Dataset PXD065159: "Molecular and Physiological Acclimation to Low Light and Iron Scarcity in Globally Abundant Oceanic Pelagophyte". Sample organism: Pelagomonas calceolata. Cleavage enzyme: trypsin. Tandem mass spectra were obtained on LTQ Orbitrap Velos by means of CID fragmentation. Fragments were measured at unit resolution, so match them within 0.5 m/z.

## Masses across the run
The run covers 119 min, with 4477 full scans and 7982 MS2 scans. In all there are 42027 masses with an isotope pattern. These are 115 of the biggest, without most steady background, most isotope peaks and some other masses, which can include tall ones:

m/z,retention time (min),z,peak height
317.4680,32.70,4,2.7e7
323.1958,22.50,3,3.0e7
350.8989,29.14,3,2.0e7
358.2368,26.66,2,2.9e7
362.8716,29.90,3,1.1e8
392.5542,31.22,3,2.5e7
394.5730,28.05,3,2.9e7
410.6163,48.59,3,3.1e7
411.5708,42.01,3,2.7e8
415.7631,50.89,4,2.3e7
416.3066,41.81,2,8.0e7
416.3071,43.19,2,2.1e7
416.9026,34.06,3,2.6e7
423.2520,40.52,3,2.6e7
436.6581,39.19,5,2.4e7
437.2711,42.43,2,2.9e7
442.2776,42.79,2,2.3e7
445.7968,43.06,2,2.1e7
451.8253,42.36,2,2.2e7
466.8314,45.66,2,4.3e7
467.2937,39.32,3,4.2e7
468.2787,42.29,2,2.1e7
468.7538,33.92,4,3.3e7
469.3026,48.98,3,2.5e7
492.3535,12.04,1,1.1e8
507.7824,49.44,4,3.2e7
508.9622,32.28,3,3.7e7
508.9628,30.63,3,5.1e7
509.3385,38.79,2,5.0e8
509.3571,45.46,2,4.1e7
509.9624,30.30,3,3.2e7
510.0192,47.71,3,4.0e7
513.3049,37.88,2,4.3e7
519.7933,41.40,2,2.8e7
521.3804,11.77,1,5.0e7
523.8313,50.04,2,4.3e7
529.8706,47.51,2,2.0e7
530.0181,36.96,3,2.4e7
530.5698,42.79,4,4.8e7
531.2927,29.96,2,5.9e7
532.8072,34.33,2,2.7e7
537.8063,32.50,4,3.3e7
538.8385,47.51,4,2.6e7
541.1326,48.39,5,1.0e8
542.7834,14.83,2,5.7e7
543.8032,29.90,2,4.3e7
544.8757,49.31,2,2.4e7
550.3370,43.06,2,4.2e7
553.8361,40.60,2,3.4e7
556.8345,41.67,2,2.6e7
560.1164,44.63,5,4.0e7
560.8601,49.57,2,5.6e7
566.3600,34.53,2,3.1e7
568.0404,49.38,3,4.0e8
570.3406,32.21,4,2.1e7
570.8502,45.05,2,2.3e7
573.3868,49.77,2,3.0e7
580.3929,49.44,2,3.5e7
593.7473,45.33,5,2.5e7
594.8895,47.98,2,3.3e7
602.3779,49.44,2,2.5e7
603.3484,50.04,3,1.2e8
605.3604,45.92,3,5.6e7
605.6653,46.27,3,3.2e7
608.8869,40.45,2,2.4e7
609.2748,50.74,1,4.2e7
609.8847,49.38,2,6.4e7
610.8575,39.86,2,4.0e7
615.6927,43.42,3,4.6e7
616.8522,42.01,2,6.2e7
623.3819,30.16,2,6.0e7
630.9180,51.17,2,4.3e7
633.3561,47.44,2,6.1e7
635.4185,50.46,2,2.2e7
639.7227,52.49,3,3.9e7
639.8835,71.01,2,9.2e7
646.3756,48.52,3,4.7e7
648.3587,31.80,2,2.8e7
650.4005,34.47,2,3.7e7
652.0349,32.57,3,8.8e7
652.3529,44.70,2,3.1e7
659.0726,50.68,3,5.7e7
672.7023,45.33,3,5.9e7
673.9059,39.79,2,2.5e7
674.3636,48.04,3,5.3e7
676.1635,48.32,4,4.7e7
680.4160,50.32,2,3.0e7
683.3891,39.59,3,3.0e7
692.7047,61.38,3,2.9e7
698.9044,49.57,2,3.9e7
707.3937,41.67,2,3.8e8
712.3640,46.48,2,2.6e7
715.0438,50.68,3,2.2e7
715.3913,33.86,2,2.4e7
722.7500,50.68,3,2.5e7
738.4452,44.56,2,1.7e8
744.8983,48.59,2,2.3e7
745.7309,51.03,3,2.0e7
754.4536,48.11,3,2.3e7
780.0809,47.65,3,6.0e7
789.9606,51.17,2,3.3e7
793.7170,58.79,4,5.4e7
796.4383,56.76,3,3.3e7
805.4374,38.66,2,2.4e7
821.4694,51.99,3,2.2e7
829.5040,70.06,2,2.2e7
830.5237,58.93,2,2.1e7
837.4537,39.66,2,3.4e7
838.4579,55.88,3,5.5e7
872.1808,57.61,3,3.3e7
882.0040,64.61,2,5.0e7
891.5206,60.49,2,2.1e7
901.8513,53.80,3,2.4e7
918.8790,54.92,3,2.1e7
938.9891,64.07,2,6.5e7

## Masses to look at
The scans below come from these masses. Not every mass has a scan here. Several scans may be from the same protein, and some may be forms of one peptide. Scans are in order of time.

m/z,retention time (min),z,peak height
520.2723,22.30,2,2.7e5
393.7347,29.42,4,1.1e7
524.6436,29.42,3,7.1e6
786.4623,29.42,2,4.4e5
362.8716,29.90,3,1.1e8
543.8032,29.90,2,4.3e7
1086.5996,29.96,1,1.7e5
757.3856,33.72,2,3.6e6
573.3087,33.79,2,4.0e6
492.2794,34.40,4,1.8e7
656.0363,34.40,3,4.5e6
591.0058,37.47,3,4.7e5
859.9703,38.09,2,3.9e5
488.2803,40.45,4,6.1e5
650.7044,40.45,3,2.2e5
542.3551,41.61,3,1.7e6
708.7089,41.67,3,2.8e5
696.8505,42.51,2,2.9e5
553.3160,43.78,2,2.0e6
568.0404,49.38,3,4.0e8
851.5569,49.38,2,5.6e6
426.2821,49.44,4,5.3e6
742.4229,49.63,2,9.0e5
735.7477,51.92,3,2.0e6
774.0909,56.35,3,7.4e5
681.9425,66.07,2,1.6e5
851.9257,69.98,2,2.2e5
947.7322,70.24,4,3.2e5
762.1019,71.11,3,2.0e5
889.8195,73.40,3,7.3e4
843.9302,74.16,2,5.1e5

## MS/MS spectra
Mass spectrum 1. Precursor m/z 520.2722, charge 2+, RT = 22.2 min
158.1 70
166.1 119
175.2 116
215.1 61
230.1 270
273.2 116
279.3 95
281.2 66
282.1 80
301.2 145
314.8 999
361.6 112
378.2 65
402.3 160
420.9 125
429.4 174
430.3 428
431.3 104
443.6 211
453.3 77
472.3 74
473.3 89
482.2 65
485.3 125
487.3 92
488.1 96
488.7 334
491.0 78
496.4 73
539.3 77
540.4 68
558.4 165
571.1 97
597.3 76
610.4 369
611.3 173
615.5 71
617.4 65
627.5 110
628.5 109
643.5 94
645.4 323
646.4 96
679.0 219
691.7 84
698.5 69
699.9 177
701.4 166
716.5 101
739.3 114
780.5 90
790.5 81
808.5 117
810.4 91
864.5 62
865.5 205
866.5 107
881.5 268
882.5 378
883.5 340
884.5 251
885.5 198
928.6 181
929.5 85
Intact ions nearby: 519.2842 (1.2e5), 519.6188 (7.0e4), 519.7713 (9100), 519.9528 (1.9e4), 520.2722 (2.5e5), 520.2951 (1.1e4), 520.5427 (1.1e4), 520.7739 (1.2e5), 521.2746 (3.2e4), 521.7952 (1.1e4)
Fragment annotation: y1 175.2; y4 482.2; y5 539.3; y6 610.4; y7 739.3; b1 301.2; b2 430.3; b4 558.4; b5 645.4; b6 808.5; b7 865.5; y1-NH3 158.1; y2-NH3 215.1; y3-NH3 378.2; b5-H2O 627.5; b6-H2O 790.5; a1 273.2; a2 402.3; a3 473.3; a5 617.4; b2 isotope 431.3; y6 isotope 611.3; b5 isotope 646.4; b7 isotope 866.5
Top candidate: [+229.1629]-AEAGSYGR - 98%

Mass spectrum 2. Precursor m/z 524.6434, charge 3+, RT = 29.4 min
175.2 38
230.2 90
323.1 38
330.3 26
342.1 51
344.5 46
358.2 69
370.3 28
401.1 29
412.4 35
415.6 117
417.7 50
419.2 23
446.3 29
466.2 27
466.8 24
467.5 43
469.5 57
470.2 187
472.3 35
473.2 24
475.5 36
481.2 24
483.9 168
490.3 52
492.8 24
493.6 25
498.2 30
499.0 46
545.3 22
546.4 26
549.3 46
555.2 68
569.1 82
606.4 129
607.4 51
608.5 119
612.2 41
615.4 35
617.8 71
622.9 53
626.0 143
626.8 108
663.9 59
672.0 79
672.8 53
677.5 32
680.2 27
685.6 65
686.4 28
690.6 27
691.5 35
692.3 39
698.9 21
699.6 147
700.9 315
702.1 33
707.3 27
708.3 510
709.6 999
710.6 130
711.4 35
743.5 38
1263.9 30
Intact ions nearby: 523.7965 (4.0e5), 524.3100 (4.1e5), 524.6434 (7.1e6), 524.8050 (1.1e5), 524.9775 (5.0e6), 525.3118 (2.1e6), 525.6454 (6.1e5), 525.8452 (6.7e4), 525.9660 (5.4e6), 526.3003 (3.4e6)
Fragment annotation: y1 175.2; y4 549.3; y5 606.4; y6 743.5; b3²⁺ 415.6; b4²⁺ 483.9; b6²⁺ 569.1; b7²⁺ 626.0; b8²⁺ 699.6; y3-NH3 419.2; a1 330.3; y5 isotope 607.4
Top candidate: [+229.1629]-QK[+229.1629]NHGINFR - 99%

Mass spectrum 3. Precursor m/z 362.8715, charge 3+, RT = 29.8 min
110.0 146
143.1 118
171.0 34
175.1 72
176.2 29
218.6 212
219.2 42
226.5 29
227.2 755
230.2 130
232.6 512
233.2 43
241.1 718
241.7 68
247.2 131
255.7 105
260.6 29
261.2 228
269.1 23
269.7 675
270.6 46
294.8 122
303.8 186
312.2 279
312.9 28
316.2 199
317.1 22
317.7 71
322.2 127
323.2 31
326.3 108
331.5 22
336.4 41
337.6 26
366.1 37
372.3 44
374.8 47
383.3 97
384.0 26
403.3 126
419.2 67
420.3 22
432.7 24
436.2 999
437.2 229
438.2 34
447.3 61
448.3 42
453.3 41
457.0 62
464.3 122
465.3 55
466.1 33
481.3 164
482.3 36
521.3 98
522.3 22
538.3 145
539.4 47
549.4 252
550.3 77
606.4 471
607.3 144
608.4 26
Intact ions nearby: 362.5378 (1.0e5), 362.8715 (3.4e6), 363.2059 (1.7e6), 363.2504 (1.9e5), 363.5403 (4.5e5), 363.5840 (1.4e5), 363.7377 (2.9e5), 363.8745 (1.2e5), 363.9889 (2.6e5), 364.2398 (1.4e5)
Compared with scan 2, this peptide measures about 485.32 Da lighter. The peaks in common include scan 2's y1, y4 and y5. Shifted by that mass, divided by the ion's charge: that scan's b4²⁺ to 241.1 (b2²⁺ here), b6²⁺ to 326.3 (b4²⁺ here), b7²⁺ to 383.3 (b5²⁺ here).
Fragment annotation: y1 175.1; y2 322.2; y3 436.2; y3²⁺ 218.6; y4 549.4; y5 606.4; y5²⁺ 303.8; y6²⁺ 372.3; b2 481.3; b2²⁺ 241.1; b3 538.3; b3²⁺ 269.7; b4²⁺ 326.3; b5²⁺ 383.3; y3-NH3 419.2; b2-NH3 464.3; b3-NH3 521.3; a1 316.2; a2 453.3; H immonium 110.0; y3-NH3 isotope 420.3; y3 isotope 437.2; b2 isotope 482.3; b3-NH3 isotope 522.3; b3 isotope 539.4; y4 isotope 550.3; y5 isotope 607.3
Top candidate: [+229.1629]-NHGINFR - 99%

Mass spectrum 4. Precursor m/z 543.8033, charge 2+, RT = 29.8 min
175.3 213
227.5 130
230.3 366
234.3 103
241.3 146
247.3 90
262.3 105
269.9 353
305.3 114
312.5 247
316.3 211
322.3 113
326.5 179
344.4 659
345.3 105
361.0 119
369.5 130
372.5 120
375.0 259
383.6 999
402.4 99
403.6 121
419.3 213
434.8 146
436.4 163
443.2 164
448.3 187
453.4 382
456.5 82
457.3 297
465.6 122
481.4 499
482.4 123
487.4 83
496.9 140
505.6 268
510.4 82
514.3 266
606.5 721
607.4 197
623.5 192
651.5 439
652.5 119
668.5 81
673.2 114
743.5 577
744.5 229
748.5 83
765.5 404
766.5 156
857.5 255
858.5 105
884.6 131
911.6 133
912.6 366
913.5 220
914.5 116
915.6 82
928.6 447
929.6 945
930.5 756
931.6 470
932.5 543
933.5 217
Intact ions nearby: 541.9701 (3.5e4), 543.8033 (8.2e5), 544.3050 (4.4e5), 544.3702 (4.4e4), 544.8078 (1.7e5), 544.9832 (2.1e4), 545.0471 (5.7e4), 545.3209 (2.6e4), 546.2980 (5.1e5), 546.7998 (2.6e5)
Same neutral mass as scan 3, at another charge and at about the same time. The peaks in common include scan 3's b2, y1, y2, y3, y5 and y6²⁺.
Fragment annotation: y1 175.3; y2 322.3; y3 436.4; y5 606.5; y6 743.5; y6²⁺ 372.5; b1 344.4; b2 481.4; b4 651.5; b5 765.5; b6 912.6; y3-NH3 419.3; b5-NH3 748.5; a1 316.3; a2 453.4; a3 510.4; a4 623.5; a6 884.6; b2 isotope 482.4; y5 isotope 607.4; b4 isotope 652.5; y6 isotope 744.5; b5 isotope 766.5; b6 isotope 913.5
Top candidate: [+229.1629]-NHGINFR - 90%

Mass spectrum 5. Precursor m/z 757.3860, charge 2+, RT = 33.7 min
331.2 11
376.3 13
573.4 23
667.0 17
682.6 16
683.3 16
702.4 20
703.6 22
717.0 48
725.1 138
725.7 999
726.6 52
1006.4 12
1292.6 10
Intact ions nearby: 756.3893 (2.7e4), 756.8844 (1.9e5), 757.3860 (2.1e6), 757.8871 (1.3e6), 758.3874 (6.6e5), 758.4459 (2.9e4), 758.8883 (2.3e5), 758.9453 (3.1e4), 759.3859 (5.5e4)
Fragment annotation: nothing assigned
Top candidate: no reliable match

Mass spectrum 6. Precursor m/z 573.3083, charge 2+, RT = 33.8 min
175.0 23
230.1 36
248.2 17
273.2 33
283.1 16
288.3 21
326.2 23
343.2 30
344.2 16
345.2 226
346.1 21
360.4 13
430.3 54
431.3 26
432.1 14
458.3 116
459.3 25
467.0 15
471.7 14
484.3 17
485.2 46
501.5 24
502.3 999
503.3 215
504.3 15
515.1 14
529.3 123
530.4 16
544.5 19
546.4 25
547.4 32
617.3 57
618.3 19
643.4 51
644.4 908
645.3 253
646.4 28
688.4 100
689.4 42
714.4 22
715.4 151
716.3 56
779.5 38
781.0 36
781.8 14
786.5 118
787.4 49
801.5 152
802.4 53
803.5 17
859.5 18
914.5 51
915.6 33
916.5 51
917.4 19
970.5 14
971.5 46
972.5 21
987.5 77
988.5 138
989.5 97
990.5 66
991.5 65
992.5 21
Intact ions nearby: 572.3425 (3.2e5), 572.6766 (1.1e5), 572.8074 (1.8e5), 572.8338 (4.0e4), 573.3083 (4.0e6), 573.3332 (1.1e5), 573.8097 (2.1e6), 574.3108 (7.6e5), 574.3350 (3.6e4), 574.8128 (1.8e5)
Fragment annotation: y1 175.0; y5 502.3; y6 617.3; y7 688.4; y8 801.5; b1 345.2; b2 458.3; b3 529.3; b4 644.4; b5 715.4; b6 786.5; b7 914.5; b8 971.5; y3-NH3 343.2; y5-NH3 485.2; a2 430.3; a3 501.5; b2 isotope 459.3; y5 isotope 503.3; b3 isotope 530.4; y6 isotope 618.3; b4 isotope 645.3; y7 isotope 689.4; b5 isotope 716.3; b6 isotope 787.4; y8 isotope 802.4; b7 isotope 915.6; b8 isotope 972.5
Top candidate: [+229.1629]-DIADAAQGR - 99%

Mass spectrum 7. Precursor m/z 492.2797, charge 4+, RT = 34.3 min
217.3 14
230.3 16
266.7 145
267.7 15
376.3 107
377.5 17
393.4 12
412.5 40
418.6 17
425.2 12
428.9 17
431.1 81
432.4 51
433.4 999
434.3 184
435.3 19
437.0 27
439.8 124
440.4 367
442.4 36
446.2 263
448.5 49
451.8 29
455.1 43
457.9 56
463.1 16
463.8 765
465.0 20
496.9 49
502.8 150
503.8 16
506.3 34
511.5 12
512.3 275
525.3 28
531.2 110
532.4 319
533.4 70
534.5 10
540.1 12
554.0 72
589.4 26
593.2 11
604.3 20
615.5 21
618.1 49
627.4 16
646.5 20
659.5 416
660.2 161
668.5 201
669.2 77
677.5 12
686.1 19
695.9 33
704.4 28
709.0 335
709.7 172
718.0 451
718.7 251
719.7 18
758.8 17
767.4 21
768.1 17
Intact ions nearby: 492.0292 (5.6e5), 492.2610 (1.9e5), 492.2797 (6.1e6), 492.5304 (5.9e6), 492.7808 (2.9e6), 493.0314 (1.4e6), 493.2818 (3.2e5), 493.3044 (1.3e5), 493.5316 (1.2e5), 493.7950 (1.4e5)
Fragment annotation: y1 376.3; y2 433.4; y3 532.4; y3²⁺ 266.7; y7²⁺ 431.1; b4 604.3; b8²⁺ 554.0; b9²⁺ 589.4; b10²⁺ 618.1; b11²⁺ 668.5; b11³⁺ 446.2; b12²⁺ 718.0; b13²⁺ 767.4; b13³⁺ 512.3; b14³⁺ 531.2; b11-H2O²⁺ 659.5; b12-H2O²⁺ 709.0; y1 isotope 377.5; y2 isotope 434.3; y3 isotope 533.4
Top candidate: [+229.1629]-M[+15.9949]AGVDHIHAGTVVGK[+229.1629] - 99%

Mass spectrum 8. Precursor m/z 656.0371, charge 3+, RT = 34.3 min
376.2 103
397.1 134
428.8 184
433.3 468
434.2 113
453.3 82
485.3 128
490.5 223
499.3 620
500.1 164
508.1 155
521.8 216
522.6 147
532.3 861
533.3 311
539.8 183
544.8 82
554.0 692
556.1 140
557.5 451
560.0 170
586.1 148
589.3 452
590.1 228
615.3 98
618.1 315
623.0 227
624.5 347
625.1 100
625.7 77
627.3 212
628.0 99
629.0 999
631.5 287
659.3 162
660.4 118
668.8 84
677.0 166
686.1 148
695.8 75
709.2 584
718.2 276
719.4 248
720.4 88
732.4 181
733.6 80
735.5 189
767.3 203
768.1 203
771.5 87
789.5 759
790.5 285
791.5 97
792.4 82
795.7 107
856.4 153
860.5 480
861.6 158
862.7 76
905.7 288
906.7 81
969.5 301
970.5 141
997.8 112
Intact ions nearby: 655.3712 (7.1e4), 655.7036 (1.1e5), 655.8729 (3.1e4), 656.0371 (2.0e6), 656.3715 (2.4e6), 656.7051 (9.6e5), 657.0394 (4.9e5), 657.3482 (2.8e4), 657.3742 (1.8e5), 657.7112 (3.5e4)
The same neutral mass as scan 7, at another charge and at about the same time. Shared peaks include that scan's b8²⁺, b9²⁺, b10²⁺, b11²⁺, b13²⁺, y1, y2 and y3.
Fragment annotation: y1 376.2; y2 433.3; y3 532.3; y4 631.5; y5 732.4; y6 789.5; y7 860.5; y8²⁺ 499.3; y9²⁺ 556.1; y10²⁺ 624.5; b6 856.4; b6²⁺ 428.8; b7 969.5; b7²⁺ 485.3; b8²⁺ 554.0; b9²⁺ 589.3; b10²⁺ 618.1; b11²⁺ 668.8; b13²⁺ 767.3; y6-H2O 771.5; y2 isotope 434.2; y3 isotope 533.3; y5 isotope 733.6; y6 isotope 790.5; y7 isotope 861.6; b7 isotope 970.5
Top candidate: [+229.1629]-M[+15.9949]AGVDHIHAGTVVGK[+229.1629] - 99%

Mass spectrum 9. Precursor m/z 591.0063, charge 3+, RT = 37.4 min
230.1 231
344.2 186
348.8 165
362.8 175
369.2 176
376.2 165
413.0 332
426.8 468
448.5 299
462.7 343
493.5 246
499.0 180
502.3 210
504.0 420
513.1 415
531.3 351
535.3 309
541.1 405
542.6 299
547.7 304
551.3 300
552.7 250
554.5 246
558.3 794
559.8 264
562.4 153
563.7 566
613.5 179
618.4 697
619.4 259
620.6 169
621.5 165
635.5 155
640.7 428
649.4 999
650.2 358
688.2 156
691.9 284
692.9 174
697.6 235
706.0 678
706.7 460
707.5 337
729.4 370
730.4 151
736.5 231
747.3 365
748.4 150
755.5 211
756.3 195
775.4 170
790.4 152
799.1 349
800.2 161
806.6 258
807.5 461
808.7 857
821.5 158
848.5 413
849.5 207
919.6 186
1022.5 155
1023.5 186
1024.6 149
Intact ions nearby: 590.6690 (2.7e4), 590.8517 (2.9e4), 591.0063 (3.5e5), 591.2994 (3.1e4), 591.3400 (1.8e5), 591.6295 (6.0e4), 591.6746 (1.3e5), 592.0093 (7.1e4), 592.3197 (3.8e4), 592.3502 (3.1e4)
Fragment annotation: y5 531.3; y6 618.4; y7 747.3; y8 848.5; y9 919.6; b4²⁺ 362.8; b5²⁺ 426.8; b7²⁺ 513.1; b10²⁺ 649.4; b11²⁺ 706.0; b12²⁺ 755.5; b13²⁺ 799.1; y3-NH3 344.2; y6 isotope 619.4; y7 isotope 748.4; y8 isotope 849.5
Top candidate: [+229.1629]-RPLQQATESGLVSR - 99%

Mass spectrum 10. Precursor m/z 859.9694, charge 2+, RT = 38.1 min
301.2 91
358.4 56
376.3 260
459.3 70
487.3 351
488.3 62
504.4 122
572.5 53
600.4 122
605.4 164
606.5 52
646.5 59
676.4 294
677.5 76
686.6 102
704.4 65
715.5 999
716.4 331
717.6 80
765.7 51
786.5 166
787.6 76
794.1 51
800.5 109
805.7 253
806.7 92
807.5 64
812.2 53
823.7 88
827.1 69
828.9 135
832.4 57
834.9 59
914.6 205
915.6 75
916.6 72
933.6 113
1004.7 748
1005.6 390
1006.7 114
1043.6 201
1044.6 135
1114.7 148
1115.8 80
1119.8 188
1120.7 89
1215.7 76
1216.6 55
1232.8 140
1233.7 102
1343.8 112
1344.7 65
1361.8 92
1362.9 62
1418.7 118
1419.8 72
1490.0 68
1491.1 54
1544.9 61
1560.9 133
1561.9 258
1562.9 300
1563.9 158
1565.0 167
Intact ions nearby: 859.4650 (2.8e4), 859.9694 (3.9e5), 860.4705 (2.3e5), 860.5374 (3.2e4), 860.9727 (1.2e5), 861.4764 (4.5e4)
Fragment annotation: y1 376.3; y2 504.4; y3 605.4; y4 676.4; y5 805.7; y6 933.6; y7 1004.7; y8 1119.8; y9 1232.8; y10 1361.8; y11 1418.7; b1 301.2; b3 487.3; b4 600.4; b5 715.5; b6 786.5; b7 914.6; b8 1043.6; b9 1114.7; b11 1343.8; a3 459.3; a4 572.5; b3 isotope 488.3; y3 isotope 606.5; y4 isotope 677.5; b5 isotope 716.4; y5 isotope 806.7; y7 isotope 1005.6; b8 isotope 1044.6; b9 isotope 1115.8; y8 isotope 1120.7; y9 isotope 1233.7; y10 isotope 1362.9; y11 isotope 1419.8
Top candidate: [+229.1629]-AGEIDAQEATQK[+229.1629] - 99%

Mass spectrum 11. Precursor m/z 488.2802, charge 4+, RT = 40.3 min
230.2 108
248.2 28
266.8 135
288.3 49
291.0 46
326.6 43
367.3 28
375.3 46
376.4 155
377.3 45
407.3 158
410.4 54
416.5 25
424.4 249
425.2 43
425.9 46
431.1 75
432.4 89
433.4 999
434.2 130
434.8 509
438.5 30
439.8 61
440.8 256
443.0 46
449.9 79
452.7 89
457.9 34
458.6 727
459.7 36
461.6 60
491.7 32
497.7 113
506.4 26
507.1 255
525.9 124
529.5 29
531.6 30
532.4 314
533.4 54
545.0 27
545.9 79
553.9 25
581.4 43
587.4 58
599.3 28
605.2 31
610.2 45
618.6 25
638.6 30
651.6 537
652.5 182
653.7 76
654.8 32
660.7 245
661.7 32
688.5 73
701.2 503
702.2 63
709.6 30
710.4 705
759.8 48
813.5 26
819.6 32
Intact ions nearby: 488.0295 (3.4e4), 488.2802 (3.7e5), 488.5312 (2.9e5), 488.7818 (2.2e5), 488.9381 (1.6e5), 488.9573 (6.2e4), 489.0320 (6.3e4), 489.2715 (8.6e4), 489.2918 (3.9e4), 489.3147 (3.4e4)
Against scan 8, the neutral mass is about 16.00 Da lighter. Recurring here: that scan's y1, y2 and y3. Moved by the same mass, divided by the ion's charge: scan 8's b11²⁺ to 660.7.
Fragment annotation: y1 376.4; y2 433.4; y3 532.4; y3²⁺ 266.8; b2 432.4; b10³⁺ 407.3; b11²⁺ 660.7; b11³⁺ 440.8; b12²⁺ 710.4; b14³⁺ 525.9; b11-H2O²⁺ 651.6; b12-H2O²⁺ 701.2; b13³⁺ or y13³⁺ 507.1; y1 isotope 377.3; y2 isotope 434.2; y3 isotope 533.4
Top candidate: [+229.1629]-MAGVDHIHAGTVVGK[+229.1629] - 95%

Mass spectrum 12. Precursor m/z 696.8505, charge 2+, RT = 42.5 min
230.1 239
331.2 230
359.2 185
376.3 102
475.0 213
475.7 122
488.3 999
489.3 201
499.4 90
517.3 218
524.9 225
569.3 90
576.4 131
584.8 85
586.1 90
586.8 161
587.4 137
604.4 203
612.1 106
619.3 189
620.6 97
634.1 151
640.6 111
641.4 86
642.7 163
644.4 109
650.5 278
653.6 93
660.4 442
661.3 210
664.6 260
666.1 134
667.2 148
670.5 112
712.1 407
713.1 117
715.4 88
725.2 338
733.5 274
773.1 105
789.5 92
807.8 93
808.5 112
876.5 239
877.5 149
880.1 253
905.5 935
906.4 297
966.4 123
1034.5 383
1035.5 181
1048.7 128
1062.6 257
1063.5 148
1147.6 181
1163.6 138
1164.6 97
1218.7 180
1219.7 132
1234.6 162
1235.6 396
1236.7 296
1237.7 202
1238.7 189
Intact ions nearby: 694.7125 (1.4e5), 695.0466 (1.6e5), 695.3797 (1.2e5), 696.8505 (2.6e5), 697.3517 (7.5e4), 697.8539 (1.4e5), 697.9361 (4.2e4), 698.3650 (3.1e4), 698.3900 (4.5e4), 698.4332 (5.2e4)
Fragment annotation: y3 359.2; y4 488.3; y6 660.4; y7 789.5; y8 876.5; y9 1062.6; b1 331.2; b2 517.3; b3 604.4; b4 733.5; b6 905.5; b7 1034.5; b8 1147.6; b9 1218.7; b2-H2O 499.4; b4-H2O 715.4; a3 576.4; y6 isotope 661.3; y8 isotope 877.5; b6 isotope 906.4; b7 isotope 1035.5; y9 isotope 1063.5; b9 isotope 1219.7
Top candidate: [+229.1629]-TWSEGDEIAR - 99%

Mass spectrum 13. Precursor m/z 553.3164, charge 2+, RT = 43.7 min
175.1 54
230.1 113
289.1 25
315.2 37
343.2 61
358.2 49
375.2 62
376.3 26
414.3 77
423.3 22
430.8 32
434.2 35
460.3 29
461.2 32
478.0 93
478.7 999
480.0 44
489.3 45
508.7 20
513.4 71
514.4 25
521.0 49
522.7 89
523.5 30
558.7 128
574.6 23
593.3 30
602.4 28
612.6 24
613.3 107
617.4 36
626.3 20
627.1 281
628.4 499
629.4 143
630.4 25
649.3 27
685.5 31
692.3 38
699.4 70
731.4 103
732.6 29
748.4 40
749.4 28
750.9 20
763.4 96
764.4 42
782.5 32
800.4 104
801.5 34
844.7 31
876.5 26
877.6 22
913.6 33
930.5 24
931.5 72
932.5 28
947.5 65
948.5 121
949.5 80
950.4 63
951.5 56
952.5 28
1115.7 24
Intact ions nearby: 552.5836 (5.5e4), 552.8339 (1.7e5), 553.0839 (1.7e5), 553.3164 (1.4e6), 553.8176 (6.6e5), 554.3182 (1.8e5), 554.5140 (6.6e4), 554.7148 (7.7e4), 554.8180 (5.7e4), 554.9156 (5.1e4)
Fragment annotation: y1 175.1; y5 593.3; y6 692.3; y7 763.4; b1 343.2; b2 414.3; b3 513.4; b4 628.4; b5 699.4; b6 800.4; b7 931.5; y2-NH3 289.1; y4-H2O 460.3; y4-NH3 461.2; b6-H2O 782.5; a1 315.2; b3 isotope 514.4; b4 isotope 629.4; y7 isotope 764.4; b6 isotope 801.5; b7 isotope 932.5
Top candidate: [+229.1629]-LAVDATMR - 99%

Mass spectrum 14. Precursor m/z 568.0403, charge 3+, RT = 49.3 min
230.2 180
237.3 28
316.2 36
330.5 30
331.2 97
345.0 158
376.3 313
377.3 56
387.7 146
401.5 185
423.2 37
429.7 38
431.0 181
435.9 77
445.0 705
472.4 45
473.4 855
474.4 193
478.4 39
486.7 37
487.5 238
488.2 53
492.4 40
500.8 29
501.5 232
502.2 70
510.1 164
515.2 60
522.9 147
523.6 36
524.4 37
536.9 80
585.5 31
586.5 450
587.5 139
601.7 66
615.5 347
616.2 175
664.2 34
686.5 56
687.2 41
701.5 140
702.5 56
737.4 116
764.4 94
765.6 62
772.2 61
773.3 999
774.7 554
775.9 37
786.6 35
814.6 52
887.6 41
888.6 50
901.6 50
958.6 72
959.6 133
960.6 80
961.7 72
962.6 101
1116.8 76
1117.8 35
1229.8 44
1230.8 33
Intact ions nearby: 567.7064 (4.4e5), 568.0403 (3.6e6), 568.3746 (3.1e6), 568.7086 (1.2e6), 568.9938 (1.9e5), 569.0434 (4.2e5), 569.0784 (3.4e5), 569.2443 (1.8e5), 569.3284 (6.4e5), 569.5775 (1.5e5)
Fragment annotation: y1 376.3; y2 473.4; y2²⁺ 237.3; y3 586.5; y4 701.5; y5 814.6; y6 901.6; y8²⁺ 686.5; b1 331.2; b2²⁺ 345.0; b3²⁺ 401.5; b4 888.6; b4²⁺ 445.0; b5²⁺ 501.5; b6 1116.8; b7 1229.8; b7²⁺ 615.5; b4-H2O²⁺ 435.9; y1 isotope 377.3; y2 isotope 474.4; y3 isotope 587.5; y4 isotope 702.5; b6 isotope 1117.8; b7 isotope 1230.8
Top candidate: [+229.1629]-TK[+229.1629]LSIDLPK[+229.1629] - 99%

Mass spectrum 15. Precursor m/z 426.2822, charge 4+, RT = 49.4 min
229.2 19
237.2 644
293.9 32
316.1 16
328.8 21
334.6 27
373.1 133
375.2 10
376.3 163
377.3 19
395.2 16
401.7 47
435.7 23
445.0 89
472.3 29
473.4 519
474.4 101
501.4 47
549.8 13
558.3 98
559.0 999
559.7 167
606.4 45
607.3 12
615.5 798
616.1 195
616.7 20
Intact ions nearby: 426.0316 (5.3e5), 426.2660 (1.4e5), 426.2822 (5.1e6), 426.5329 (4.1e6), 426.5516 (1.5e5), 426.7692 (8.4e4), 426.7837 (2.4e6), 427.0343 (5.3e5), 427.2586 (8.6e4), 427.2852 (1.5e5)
The same neutral mass as scan 14, in a different charge state and at about the same time. Recurring here: that scan's b4²⁺, b5²⁺, b7²⁺, y1, y2 and y2²⁺.
Fragment annotation: y1 376.3; y2 473.4; y2²⁺ 237.2; y3²⁺ 293.9; b4²⁺ 445.0; b5²⁺ 501.4; b6²⁺ 559.0; b7²⁺ 615.5; b4-H2O²⁺ 435.7; b7-H2O²⁺ 606.4; y1 isotope 377.3; y2 isotope 474.4
Top candidate: [+229.1629]-TK[+229.1629]LSIDLPK[+229.1629] - 99%

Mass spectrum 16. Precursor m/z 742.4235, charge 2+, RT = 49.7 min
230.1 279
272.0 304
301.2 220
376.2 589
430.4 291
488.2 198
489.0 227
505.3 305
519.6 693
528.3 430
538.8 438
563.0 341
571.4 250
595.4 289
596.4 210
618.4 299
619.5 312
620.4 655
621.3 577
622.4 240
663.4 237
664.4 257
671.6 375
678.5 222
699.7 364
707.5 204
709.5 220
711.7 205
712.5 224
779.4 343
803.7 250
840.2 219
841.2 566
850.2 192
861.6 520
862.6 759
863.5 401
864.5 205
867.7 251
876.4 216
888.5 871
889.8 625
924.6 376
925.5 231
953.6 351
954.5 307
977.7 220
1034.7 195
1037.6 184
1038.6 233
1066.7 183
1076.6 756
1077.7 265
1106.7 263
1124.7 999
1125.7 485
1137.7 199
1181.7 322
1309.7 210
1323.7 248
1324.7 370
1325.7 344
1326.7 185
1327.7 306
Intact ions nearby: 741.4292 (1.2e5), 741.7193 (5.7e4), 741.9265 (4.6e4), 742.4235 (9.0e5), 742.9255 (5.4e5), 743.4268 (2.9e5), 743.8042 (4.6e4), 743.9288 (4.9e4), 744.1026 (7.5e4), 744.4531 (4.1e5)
Fragment annotation: y6 678.5; y8 888.5; y10²⁺ 571.4; b3 272.0; b9 953.6; b10 1066.7; b11 1137.7; b13 1309.7; a10 1038.6
Top candidate: [+42.0106]-SAAAPRPLFIAATR - 70% or other - 30%

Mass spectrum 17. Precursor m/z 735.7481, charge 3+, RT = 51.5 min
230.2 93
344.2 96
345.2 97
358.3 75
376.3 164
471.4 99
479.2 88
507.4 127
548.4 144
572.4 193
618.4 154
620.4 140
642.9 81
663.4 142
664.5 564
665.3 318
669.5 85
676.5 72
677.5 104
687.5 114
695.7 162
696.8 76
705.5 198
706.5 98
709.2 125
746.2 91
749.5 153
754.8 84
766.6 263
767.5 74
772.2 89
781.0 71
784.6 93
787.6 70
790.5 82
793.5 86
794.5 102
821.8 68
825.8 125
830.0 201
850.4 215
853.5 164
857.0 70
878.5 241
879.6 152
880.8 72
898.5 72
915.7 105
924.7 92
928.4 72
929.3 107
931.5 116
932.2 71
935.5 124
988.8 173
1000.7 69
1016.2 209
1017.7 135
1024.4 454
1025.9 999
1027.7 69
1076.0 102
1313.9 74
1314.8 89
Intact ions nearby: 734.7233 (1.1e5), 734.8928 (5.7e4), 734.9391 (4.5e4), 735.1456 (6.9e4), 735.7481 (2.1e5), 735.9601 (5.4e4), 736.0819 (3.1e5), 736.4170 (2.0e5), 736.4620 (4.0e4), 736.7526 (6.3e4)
Fragment annotation: y1 376.3; y3 548.4; y4 663.4; y10²⁺ 664.5; y12²⁺ 793.5; y13²⁺ 850.4; y14²⁺ 931.5; b1 344.2; b2 507.4; b3 620.4; b4 749.5; b5 878.5; b6 935.5; b11²⁺ 772.2; b14²⁺ 915.7; y1-H2O 358.3; y7-H2O 1027.7; y12-H2O²⁺ 784.6; b5 isotope 879.6
Top candidate: [+229.1629]-NYIEEGPQILRDTAK[+229.1629] - 99%

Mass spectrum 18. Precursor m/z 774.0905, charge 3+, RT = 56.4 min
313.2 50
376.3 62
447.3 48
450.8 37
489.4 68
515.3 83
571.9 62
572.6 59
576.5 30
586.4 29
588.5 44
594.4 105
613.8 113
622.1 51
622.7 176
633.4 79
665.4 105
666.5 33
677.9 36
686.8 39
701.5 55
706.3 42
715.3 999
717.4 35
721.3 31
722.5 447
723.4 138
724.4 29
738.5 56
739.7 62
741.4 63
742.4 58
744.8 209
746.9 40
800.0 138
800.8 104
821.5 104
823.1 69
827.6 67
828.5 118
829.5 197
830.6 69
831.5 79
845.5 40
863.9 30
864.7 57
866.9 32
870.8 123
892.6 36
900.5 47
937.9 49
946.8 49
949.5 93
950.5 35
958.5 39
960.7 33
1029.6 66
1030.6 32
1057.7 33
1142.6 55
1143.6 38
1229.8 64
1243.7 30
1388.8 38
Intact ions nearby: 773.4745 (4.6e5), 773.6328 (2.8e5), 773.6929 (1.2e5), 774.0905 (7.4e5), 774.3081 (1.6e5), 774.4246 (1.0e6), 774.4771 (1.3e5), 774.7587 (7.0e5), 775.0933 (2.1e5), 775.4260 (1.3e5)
Fragment annotation: y2 447.3; y3 594.4; y4 665.4; y5 722.5; y6 821.5; y7 892.6; y8 949.5; b6 829.5; b7 900.5; b8 1029.6; b8²⁺ 515.3; b9 1142.6; b9²⁺ 571.9; b10 1243.7; b10²⁺ 622.7; b12²⁺ 715.3; b14²⁺ 800.0; b15²⁺ 828.5; b13-H2O²⁺ 741.4; b10-H2O²⁺ or b10-NH3²⁺ 613.8; y4 isotope 666.5; y5 isotope 723.4; b6 isotope 830.6; y8 isotope 950.5; b8 isotope 1030.6; b9 isotope 1143.6
Top candidate: [+229.1629]-TNEAAIAELTQGAVGAM[+15.9949]K[+229.1629]A - 99%

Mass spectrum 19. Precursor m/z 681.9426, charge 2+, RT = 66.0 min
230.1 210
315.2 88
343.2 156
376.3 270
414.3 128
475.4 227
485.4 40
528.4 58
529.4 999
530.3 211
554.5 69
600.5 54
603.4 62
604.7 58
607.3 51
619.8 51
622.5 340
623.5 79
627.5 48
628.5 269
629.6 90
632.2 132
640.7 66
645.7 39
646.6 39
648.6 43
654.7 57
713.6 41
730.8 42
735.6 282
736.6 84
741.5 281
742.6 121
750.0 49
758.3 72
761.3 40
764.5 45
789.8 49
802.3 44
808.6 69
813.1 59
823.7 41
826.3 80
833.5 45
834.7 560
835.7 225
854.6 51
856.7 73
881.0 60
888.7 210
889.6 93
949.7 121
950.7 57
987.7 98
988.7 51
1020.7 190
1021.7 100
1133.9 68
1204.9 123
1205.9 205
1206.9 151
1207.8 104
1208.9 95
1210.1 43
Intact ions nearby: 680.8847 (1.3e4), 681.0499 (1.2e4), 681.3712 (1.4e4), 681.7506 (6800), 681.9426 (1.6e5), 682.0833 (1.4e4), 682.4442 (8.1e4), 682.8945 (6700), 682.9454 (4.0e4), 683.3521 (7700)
Fragment annotation: y1 376.3; y2 475.4; y3 622.5; y4 735.6; y5 834.7; y6 949.7; y7 1020.7; b1 343.2; b2 414.3; b3 529.4; b4 628.5; b5 741.5; b6 888.7; b7 987.7; a1 315.2; a4 600.5; a5 713.6; b3 isotope 530.3; y3 isotope 623.5; b4 isotope 629.6; y4 isotope 736.6; b5 isotope 742.6; y5 isotope 835.7; b6 isotope 889.6; y6 isotope 950.7; b7 isotope 988.7; y7 isotope 1021.7
Top candidate: [+229.1629]-LADVLFVK[+229.1629] - 99%

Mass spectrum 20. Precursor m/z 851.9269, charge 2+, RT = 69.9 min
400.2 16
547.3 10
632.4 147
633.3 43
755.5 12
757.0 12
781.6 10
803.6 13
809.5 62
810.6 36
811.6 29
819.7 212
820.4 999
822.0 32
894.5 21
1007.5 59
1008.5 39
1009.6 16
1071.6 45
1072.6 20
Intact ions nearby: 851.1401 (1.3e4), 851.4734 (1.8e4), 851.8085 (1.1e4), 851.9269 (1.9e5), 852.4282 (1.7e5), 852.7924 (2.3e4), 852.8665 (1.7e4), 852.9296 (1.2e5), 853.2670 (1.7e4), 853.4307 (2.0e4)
Fragment annotation: y5 632.4; y7 894.5; b5 809.5; b7 1071.6; y5 isotope 633.3; b5 isotope 810.6; b7 isotope 1072.6
Top candidate: [+229.1629]-GIFFDM[+15.9949]DWASLR - 90%

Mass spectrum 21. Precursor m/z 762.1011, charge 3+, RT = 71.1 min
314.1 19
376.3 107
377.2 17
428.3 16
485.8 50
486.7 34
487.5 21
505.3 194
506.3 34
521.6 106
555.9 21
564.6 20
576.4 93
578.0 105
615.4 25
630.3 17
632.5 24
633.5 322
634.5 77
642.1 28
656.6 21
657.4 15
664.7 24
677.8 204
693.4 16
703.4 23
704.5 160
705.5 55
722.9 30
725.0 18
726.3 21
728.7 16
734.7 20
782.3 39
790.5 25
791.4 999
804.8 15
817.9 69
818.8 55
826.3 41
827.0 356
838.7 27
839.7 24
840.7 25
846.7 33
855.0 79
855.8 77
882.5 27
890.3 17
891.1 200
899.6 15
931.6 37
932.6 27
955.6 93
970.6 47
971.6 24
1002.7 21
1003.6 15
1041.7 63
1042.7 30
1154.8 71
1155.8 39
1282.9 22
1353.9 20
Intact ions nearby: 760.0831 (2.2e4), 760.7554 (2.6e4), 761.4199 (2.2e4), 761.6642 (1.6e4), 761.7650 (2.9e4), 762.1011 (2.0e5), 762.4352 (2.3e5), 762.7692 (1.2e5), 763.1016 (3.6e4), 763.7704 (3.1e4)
Fragment annotation: y1 376.3; y2 505.3; y3 576.4; y4 633.5; y5 704.5; y7 931.6; y8 1002.7; b7 970.6; b8 1041.7; b8²⁺ 521.6; b9 1154.8; b9²⁺ 578.0; b10 1282.9; b10²⁺ 642.1; b11²⁺ 677.8; b12²⁺ 734.7; b13²⁺ 791.4; b15²⁺ 855.0; y4-H2O 615.4; y1 isotope 377.2; y2 isotope 506.3; y4 isotope 634.5; y5 isotope 705.5; y7 isotope 932.6; b7 isotope 971.6; y8 isotope 1003.6; b8 isotope 1042.7; b9 isotope 1155.8
Top candidate: [+229.1629]-VVQDDLAALQANLAGAEK[+229.1629] - 99%

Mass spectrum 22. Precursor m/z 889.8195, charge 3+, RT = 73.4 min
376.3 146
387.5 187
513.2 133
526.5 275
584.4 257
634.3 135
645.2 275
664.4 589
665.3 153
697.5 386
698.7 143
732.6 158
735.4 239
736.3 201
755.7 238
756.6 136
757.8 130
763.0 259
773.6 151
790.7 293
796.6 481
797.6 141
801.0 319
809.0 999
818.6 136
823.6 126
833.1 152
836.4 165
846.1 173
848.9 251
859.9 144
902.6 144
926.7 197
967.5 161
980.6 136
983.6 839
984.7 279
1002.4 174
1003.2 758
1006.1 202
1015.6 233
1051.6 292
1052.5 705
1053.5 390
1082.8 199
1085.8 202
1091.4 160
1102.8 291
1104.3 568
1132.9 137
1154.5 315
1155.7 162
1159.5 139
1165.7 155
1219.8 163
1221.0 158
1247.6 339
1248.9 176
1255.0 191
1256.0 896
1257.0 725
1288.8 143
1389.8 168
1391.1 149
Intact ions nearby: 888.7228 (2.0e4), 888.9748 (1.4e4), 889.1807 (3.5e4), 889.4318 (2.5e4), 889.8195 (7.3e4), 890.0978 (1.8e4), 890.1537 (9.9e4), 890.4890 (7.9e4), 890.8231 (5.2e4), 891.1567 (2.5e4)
Fragment annotation: y4 773.6; y4²⁺ 387.5; y5 902.6; y6 1015.6; y7 1102.8; y8 1288.8; y9 1389.8; y11²⁺ 809.0; y18²⁺ 1154.5; b4 664.4; b5 735.4; b6 836.4; b8 1052.5; b9 1165.7; b18²⁺ 1247.6; y14³⁺ or y8²⁺ 645.2; b4 isotope 665.3; b8 isotope 1053.5
Top candidate: [+229.1629]-MTSDATTDLLTWSLEQIK[+229.1629]R - 99%

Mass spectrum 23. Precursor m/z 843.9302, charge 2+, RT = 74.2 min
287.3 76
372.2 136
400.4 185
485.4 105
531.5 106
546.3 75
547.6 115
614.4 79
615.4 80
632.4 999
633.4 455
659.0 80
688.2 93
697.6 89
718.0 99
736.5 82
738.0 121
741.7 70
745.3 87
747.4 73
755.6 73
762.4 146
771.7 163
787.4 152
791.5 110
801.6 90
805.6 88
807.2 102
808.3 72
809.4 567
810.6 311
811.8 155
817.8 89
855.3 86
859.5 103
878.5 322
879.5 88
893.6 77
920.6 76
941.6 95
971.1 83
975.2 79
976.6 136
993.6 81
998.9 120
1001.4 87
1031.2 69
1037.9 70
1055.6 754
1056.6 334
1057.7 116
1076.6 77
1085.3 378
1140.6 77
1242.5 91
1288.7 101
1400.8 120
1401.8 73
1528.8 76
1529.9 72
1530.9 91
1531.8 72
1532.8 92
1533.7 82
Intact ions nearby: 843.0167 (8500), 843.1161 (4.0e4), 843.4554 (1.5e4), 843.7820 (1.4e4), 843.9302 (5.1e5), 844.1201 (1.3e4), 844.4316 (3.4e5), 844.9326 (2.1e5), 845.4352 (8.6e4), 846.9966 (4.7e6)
Against scan 20, the neutral mass is about 15.99 Da lighter. The peaks in common include that scan's b5 and y5. Shifted by that mass: scan 20's b7 to 1055.6, y7 to 878.5.
Fragment annotation: y5 632.4; y6 747.4; y7 878.5; y8 993.6; y9 1140.6; y11 1400.8; b1 287.3; b2 400.4; b5 809.4; b7 1055.6; y5-H2O 614.4; y5-NH3 615.4; y8-NH3 976.6; b5-H2O 791.5; a2 372.2; y5 isotope 633.4; b5 isotope 810.6; y7 isotope 879.5; b7 isotope 1056.6; y11 isotope 1401.8
Top candidate: [+229.1629]-GIFFDMDWASLR - 99%

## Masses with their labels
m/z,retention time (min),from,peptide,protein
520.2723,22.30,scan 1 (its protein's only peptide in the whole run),[+229.1629]-AEAGSYGR,Serine--tRNA ligase (A0A8J2SSA0) (rests on one peptide)
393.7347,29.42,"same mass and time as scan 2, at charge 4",[+229.1629]-QK[+229.1629]NHGINFR,Ribulose bisphosphate carboxylase large chain (A0A7S3ZJL7)
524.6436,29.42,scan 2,[+229.1629]-QK[+229.1629]NHGINFR,Ribulose bisphosphate carboxylase large chain (A0A7S3ZJL7)
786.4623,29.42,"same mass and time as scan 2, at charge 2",[+229.1629]-QK[+229.1629]NHGINFR,Ribulose bisphosphate carboxylase large chain (A0A7S3ZJL7)
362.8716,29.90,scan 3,[+229.1629]-NHGINFR,Ribulose bisphosphate carboxylase large chain (A0A7S3ZJL7)
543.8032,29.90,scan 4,[+229.1629]-NHGINFR,Ribulose bisphosphate carboxylase large chain (A0A7S3ZJL7)
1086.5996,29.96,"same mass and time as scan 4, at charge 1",[+229.1629]-NHGINFR,Ribulose bisphosphate carboxylase large chain (A0A7S3ZJL7)
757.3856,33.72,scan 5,unassigned,-
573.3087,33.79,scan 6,[+229.1629]-DIADAAQGR,Mg-protoporphyrin IX chelatase (A0A8J2X0B4)
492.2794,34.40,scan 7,[+229.1629]-M[+15.9949]AGVDHIHAGTVVGK[+229.1629],Ribulose bisphosphate carboxylase large chain (A0A7S3ZJL7)
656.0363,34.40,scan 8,[+229.1629]-M[+15.9949]AGVDHIHAGTVVGK[+229.1629],Ribulose bisphosphate carboxylase large chain (A0A7S3ZJL7)
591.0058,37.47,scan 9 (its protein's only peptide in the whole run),[+229.1629]-RPLQQATESGLVSR,TFIID subunit TAF5 NTD2 domain-containing protein (A0A8J2SGI8) (rests on one peptide)
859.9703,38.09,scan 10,[+229.1629]-AGEIDAQEATQK[+229.1629],Uncharacterized protein (A0A8J2X291)
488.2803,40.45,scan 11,[+229.1629]-MAGVDHIHAGTVVGK[+229.1629],Ribulose bisphosphate carboxylase large chain (A0A7S3ZJL7)
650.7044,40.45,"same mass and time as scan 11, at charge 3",[+229.1629]-MAGVDHIHAGTVVGK[+229.1629],Ribulose bisphosphate carboxylase large chain (A0A7S3ZJL7)
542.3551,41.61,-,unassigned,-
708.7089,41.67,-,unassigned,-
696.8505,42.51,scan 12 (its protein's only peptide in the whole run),[+229.1629]-TWSEGDEIAR,PDZ domain-containing protein (A0A8J2SXT1) (rests on one peptide)
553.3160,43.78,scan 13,[+229.1629]-LAVDATMR,Mg-protoporphyrin IX chelatase (A0A8J2X0B4)
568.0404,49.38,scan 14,[+229.1629]-TK[+229.1629]LSIDLPK[+229.1629],Ribulose bisphosphate carboxylase large chain (A0A7S3ZJL7)
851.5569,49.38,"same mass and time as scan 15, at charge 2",[+229.1629]-TK[+229.1629]LSIDLPK[+229.1629],Ribulose bisphosphate carboxylase large chain (A0A7S3ZJL7)
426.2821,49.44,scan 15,[+229.1629]-TK[+229.1629]LSIDLPK[+229.1629],Ribulose bisphosphate carboxylase large chain (A0A7S3ZJL7)
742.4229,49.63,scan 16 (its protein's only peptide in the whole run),[+42.0106]-SAAAPRPLFIAATR (uncertain),"DRTGG domain-containing protein (A0A8J2SAV5), if the peptide is right (rests on one peptide)"
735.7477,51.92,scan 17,[+229.1629]-NYIEEGPQILRDTAK[+229.1629],Ribulose bisphosphate carboxylase large chain (A0A7S3ZJL7)
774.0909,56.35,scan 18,[+229.1629]-TNEAAIAELTQGAVGAM[+15.9949]K[+229.1629]A,Mg-protoporphyrin IX chelatase (A0A8J2X0B4)
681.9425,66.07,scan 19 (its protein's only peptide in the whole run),[+229.1629]-LADVLFVK[+229.1629],Peptidase S9 prolyl oligopeptidase catalytic domain-containing protein (A0A8J2SBV9) (rests on one peptide)
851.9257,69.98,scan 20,[+229.1629]-GIFFDM[+15.9949]DWASLR,Ribulose bisphosphate carboxylase large chain (A0A7S3ZJL7)
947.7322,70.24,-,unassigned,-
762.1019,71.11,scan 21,[+229.1629]-VVQDDLAALQANLAGAEK[+229.1629],Uncharacterized protein (A0A8J2X291)
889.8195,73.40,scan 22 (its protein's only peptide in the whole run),[+229.1629]-MTSDATTDLLTWSLEQIK[+229.1629]R,COP9 signalosome complex subunit 4 (A0A8J2SNR5) (rests on one peptide)
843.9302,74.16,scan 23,[+229.1629]-GIFFDMDWASLR,Ribulose bisphosphate carboxylase large chain (A0A7S3ZJL7)

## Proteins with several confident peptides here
- Scans 2, 3, 4, 7, 8, 11, 14, 15, 17, 20 and 23: 6 peptides of Ribulose bisphosphate carboxylase large chain (PCAL00307_LOCUS749, A0A7S3ZJL7). These scans cover residues 307-315, 323-337, 355-375 and 439-453 of its 488 residues.
- Scans 6, 13 and 18: 3 peptides of Mg-protoporphyrin IX chelatase (PECAL_2P21940, A0A8J2X0B4). These scans cover residues 513-520, 734-742 and 749-767 of its 767 residues.
- Scans 10 and 21: 2 peptides of Uncharacterized protein (PECAL_3P13050, A0A8J2X291). These scans cover residues 243-254 and 3277-3294 of its 4521 residues.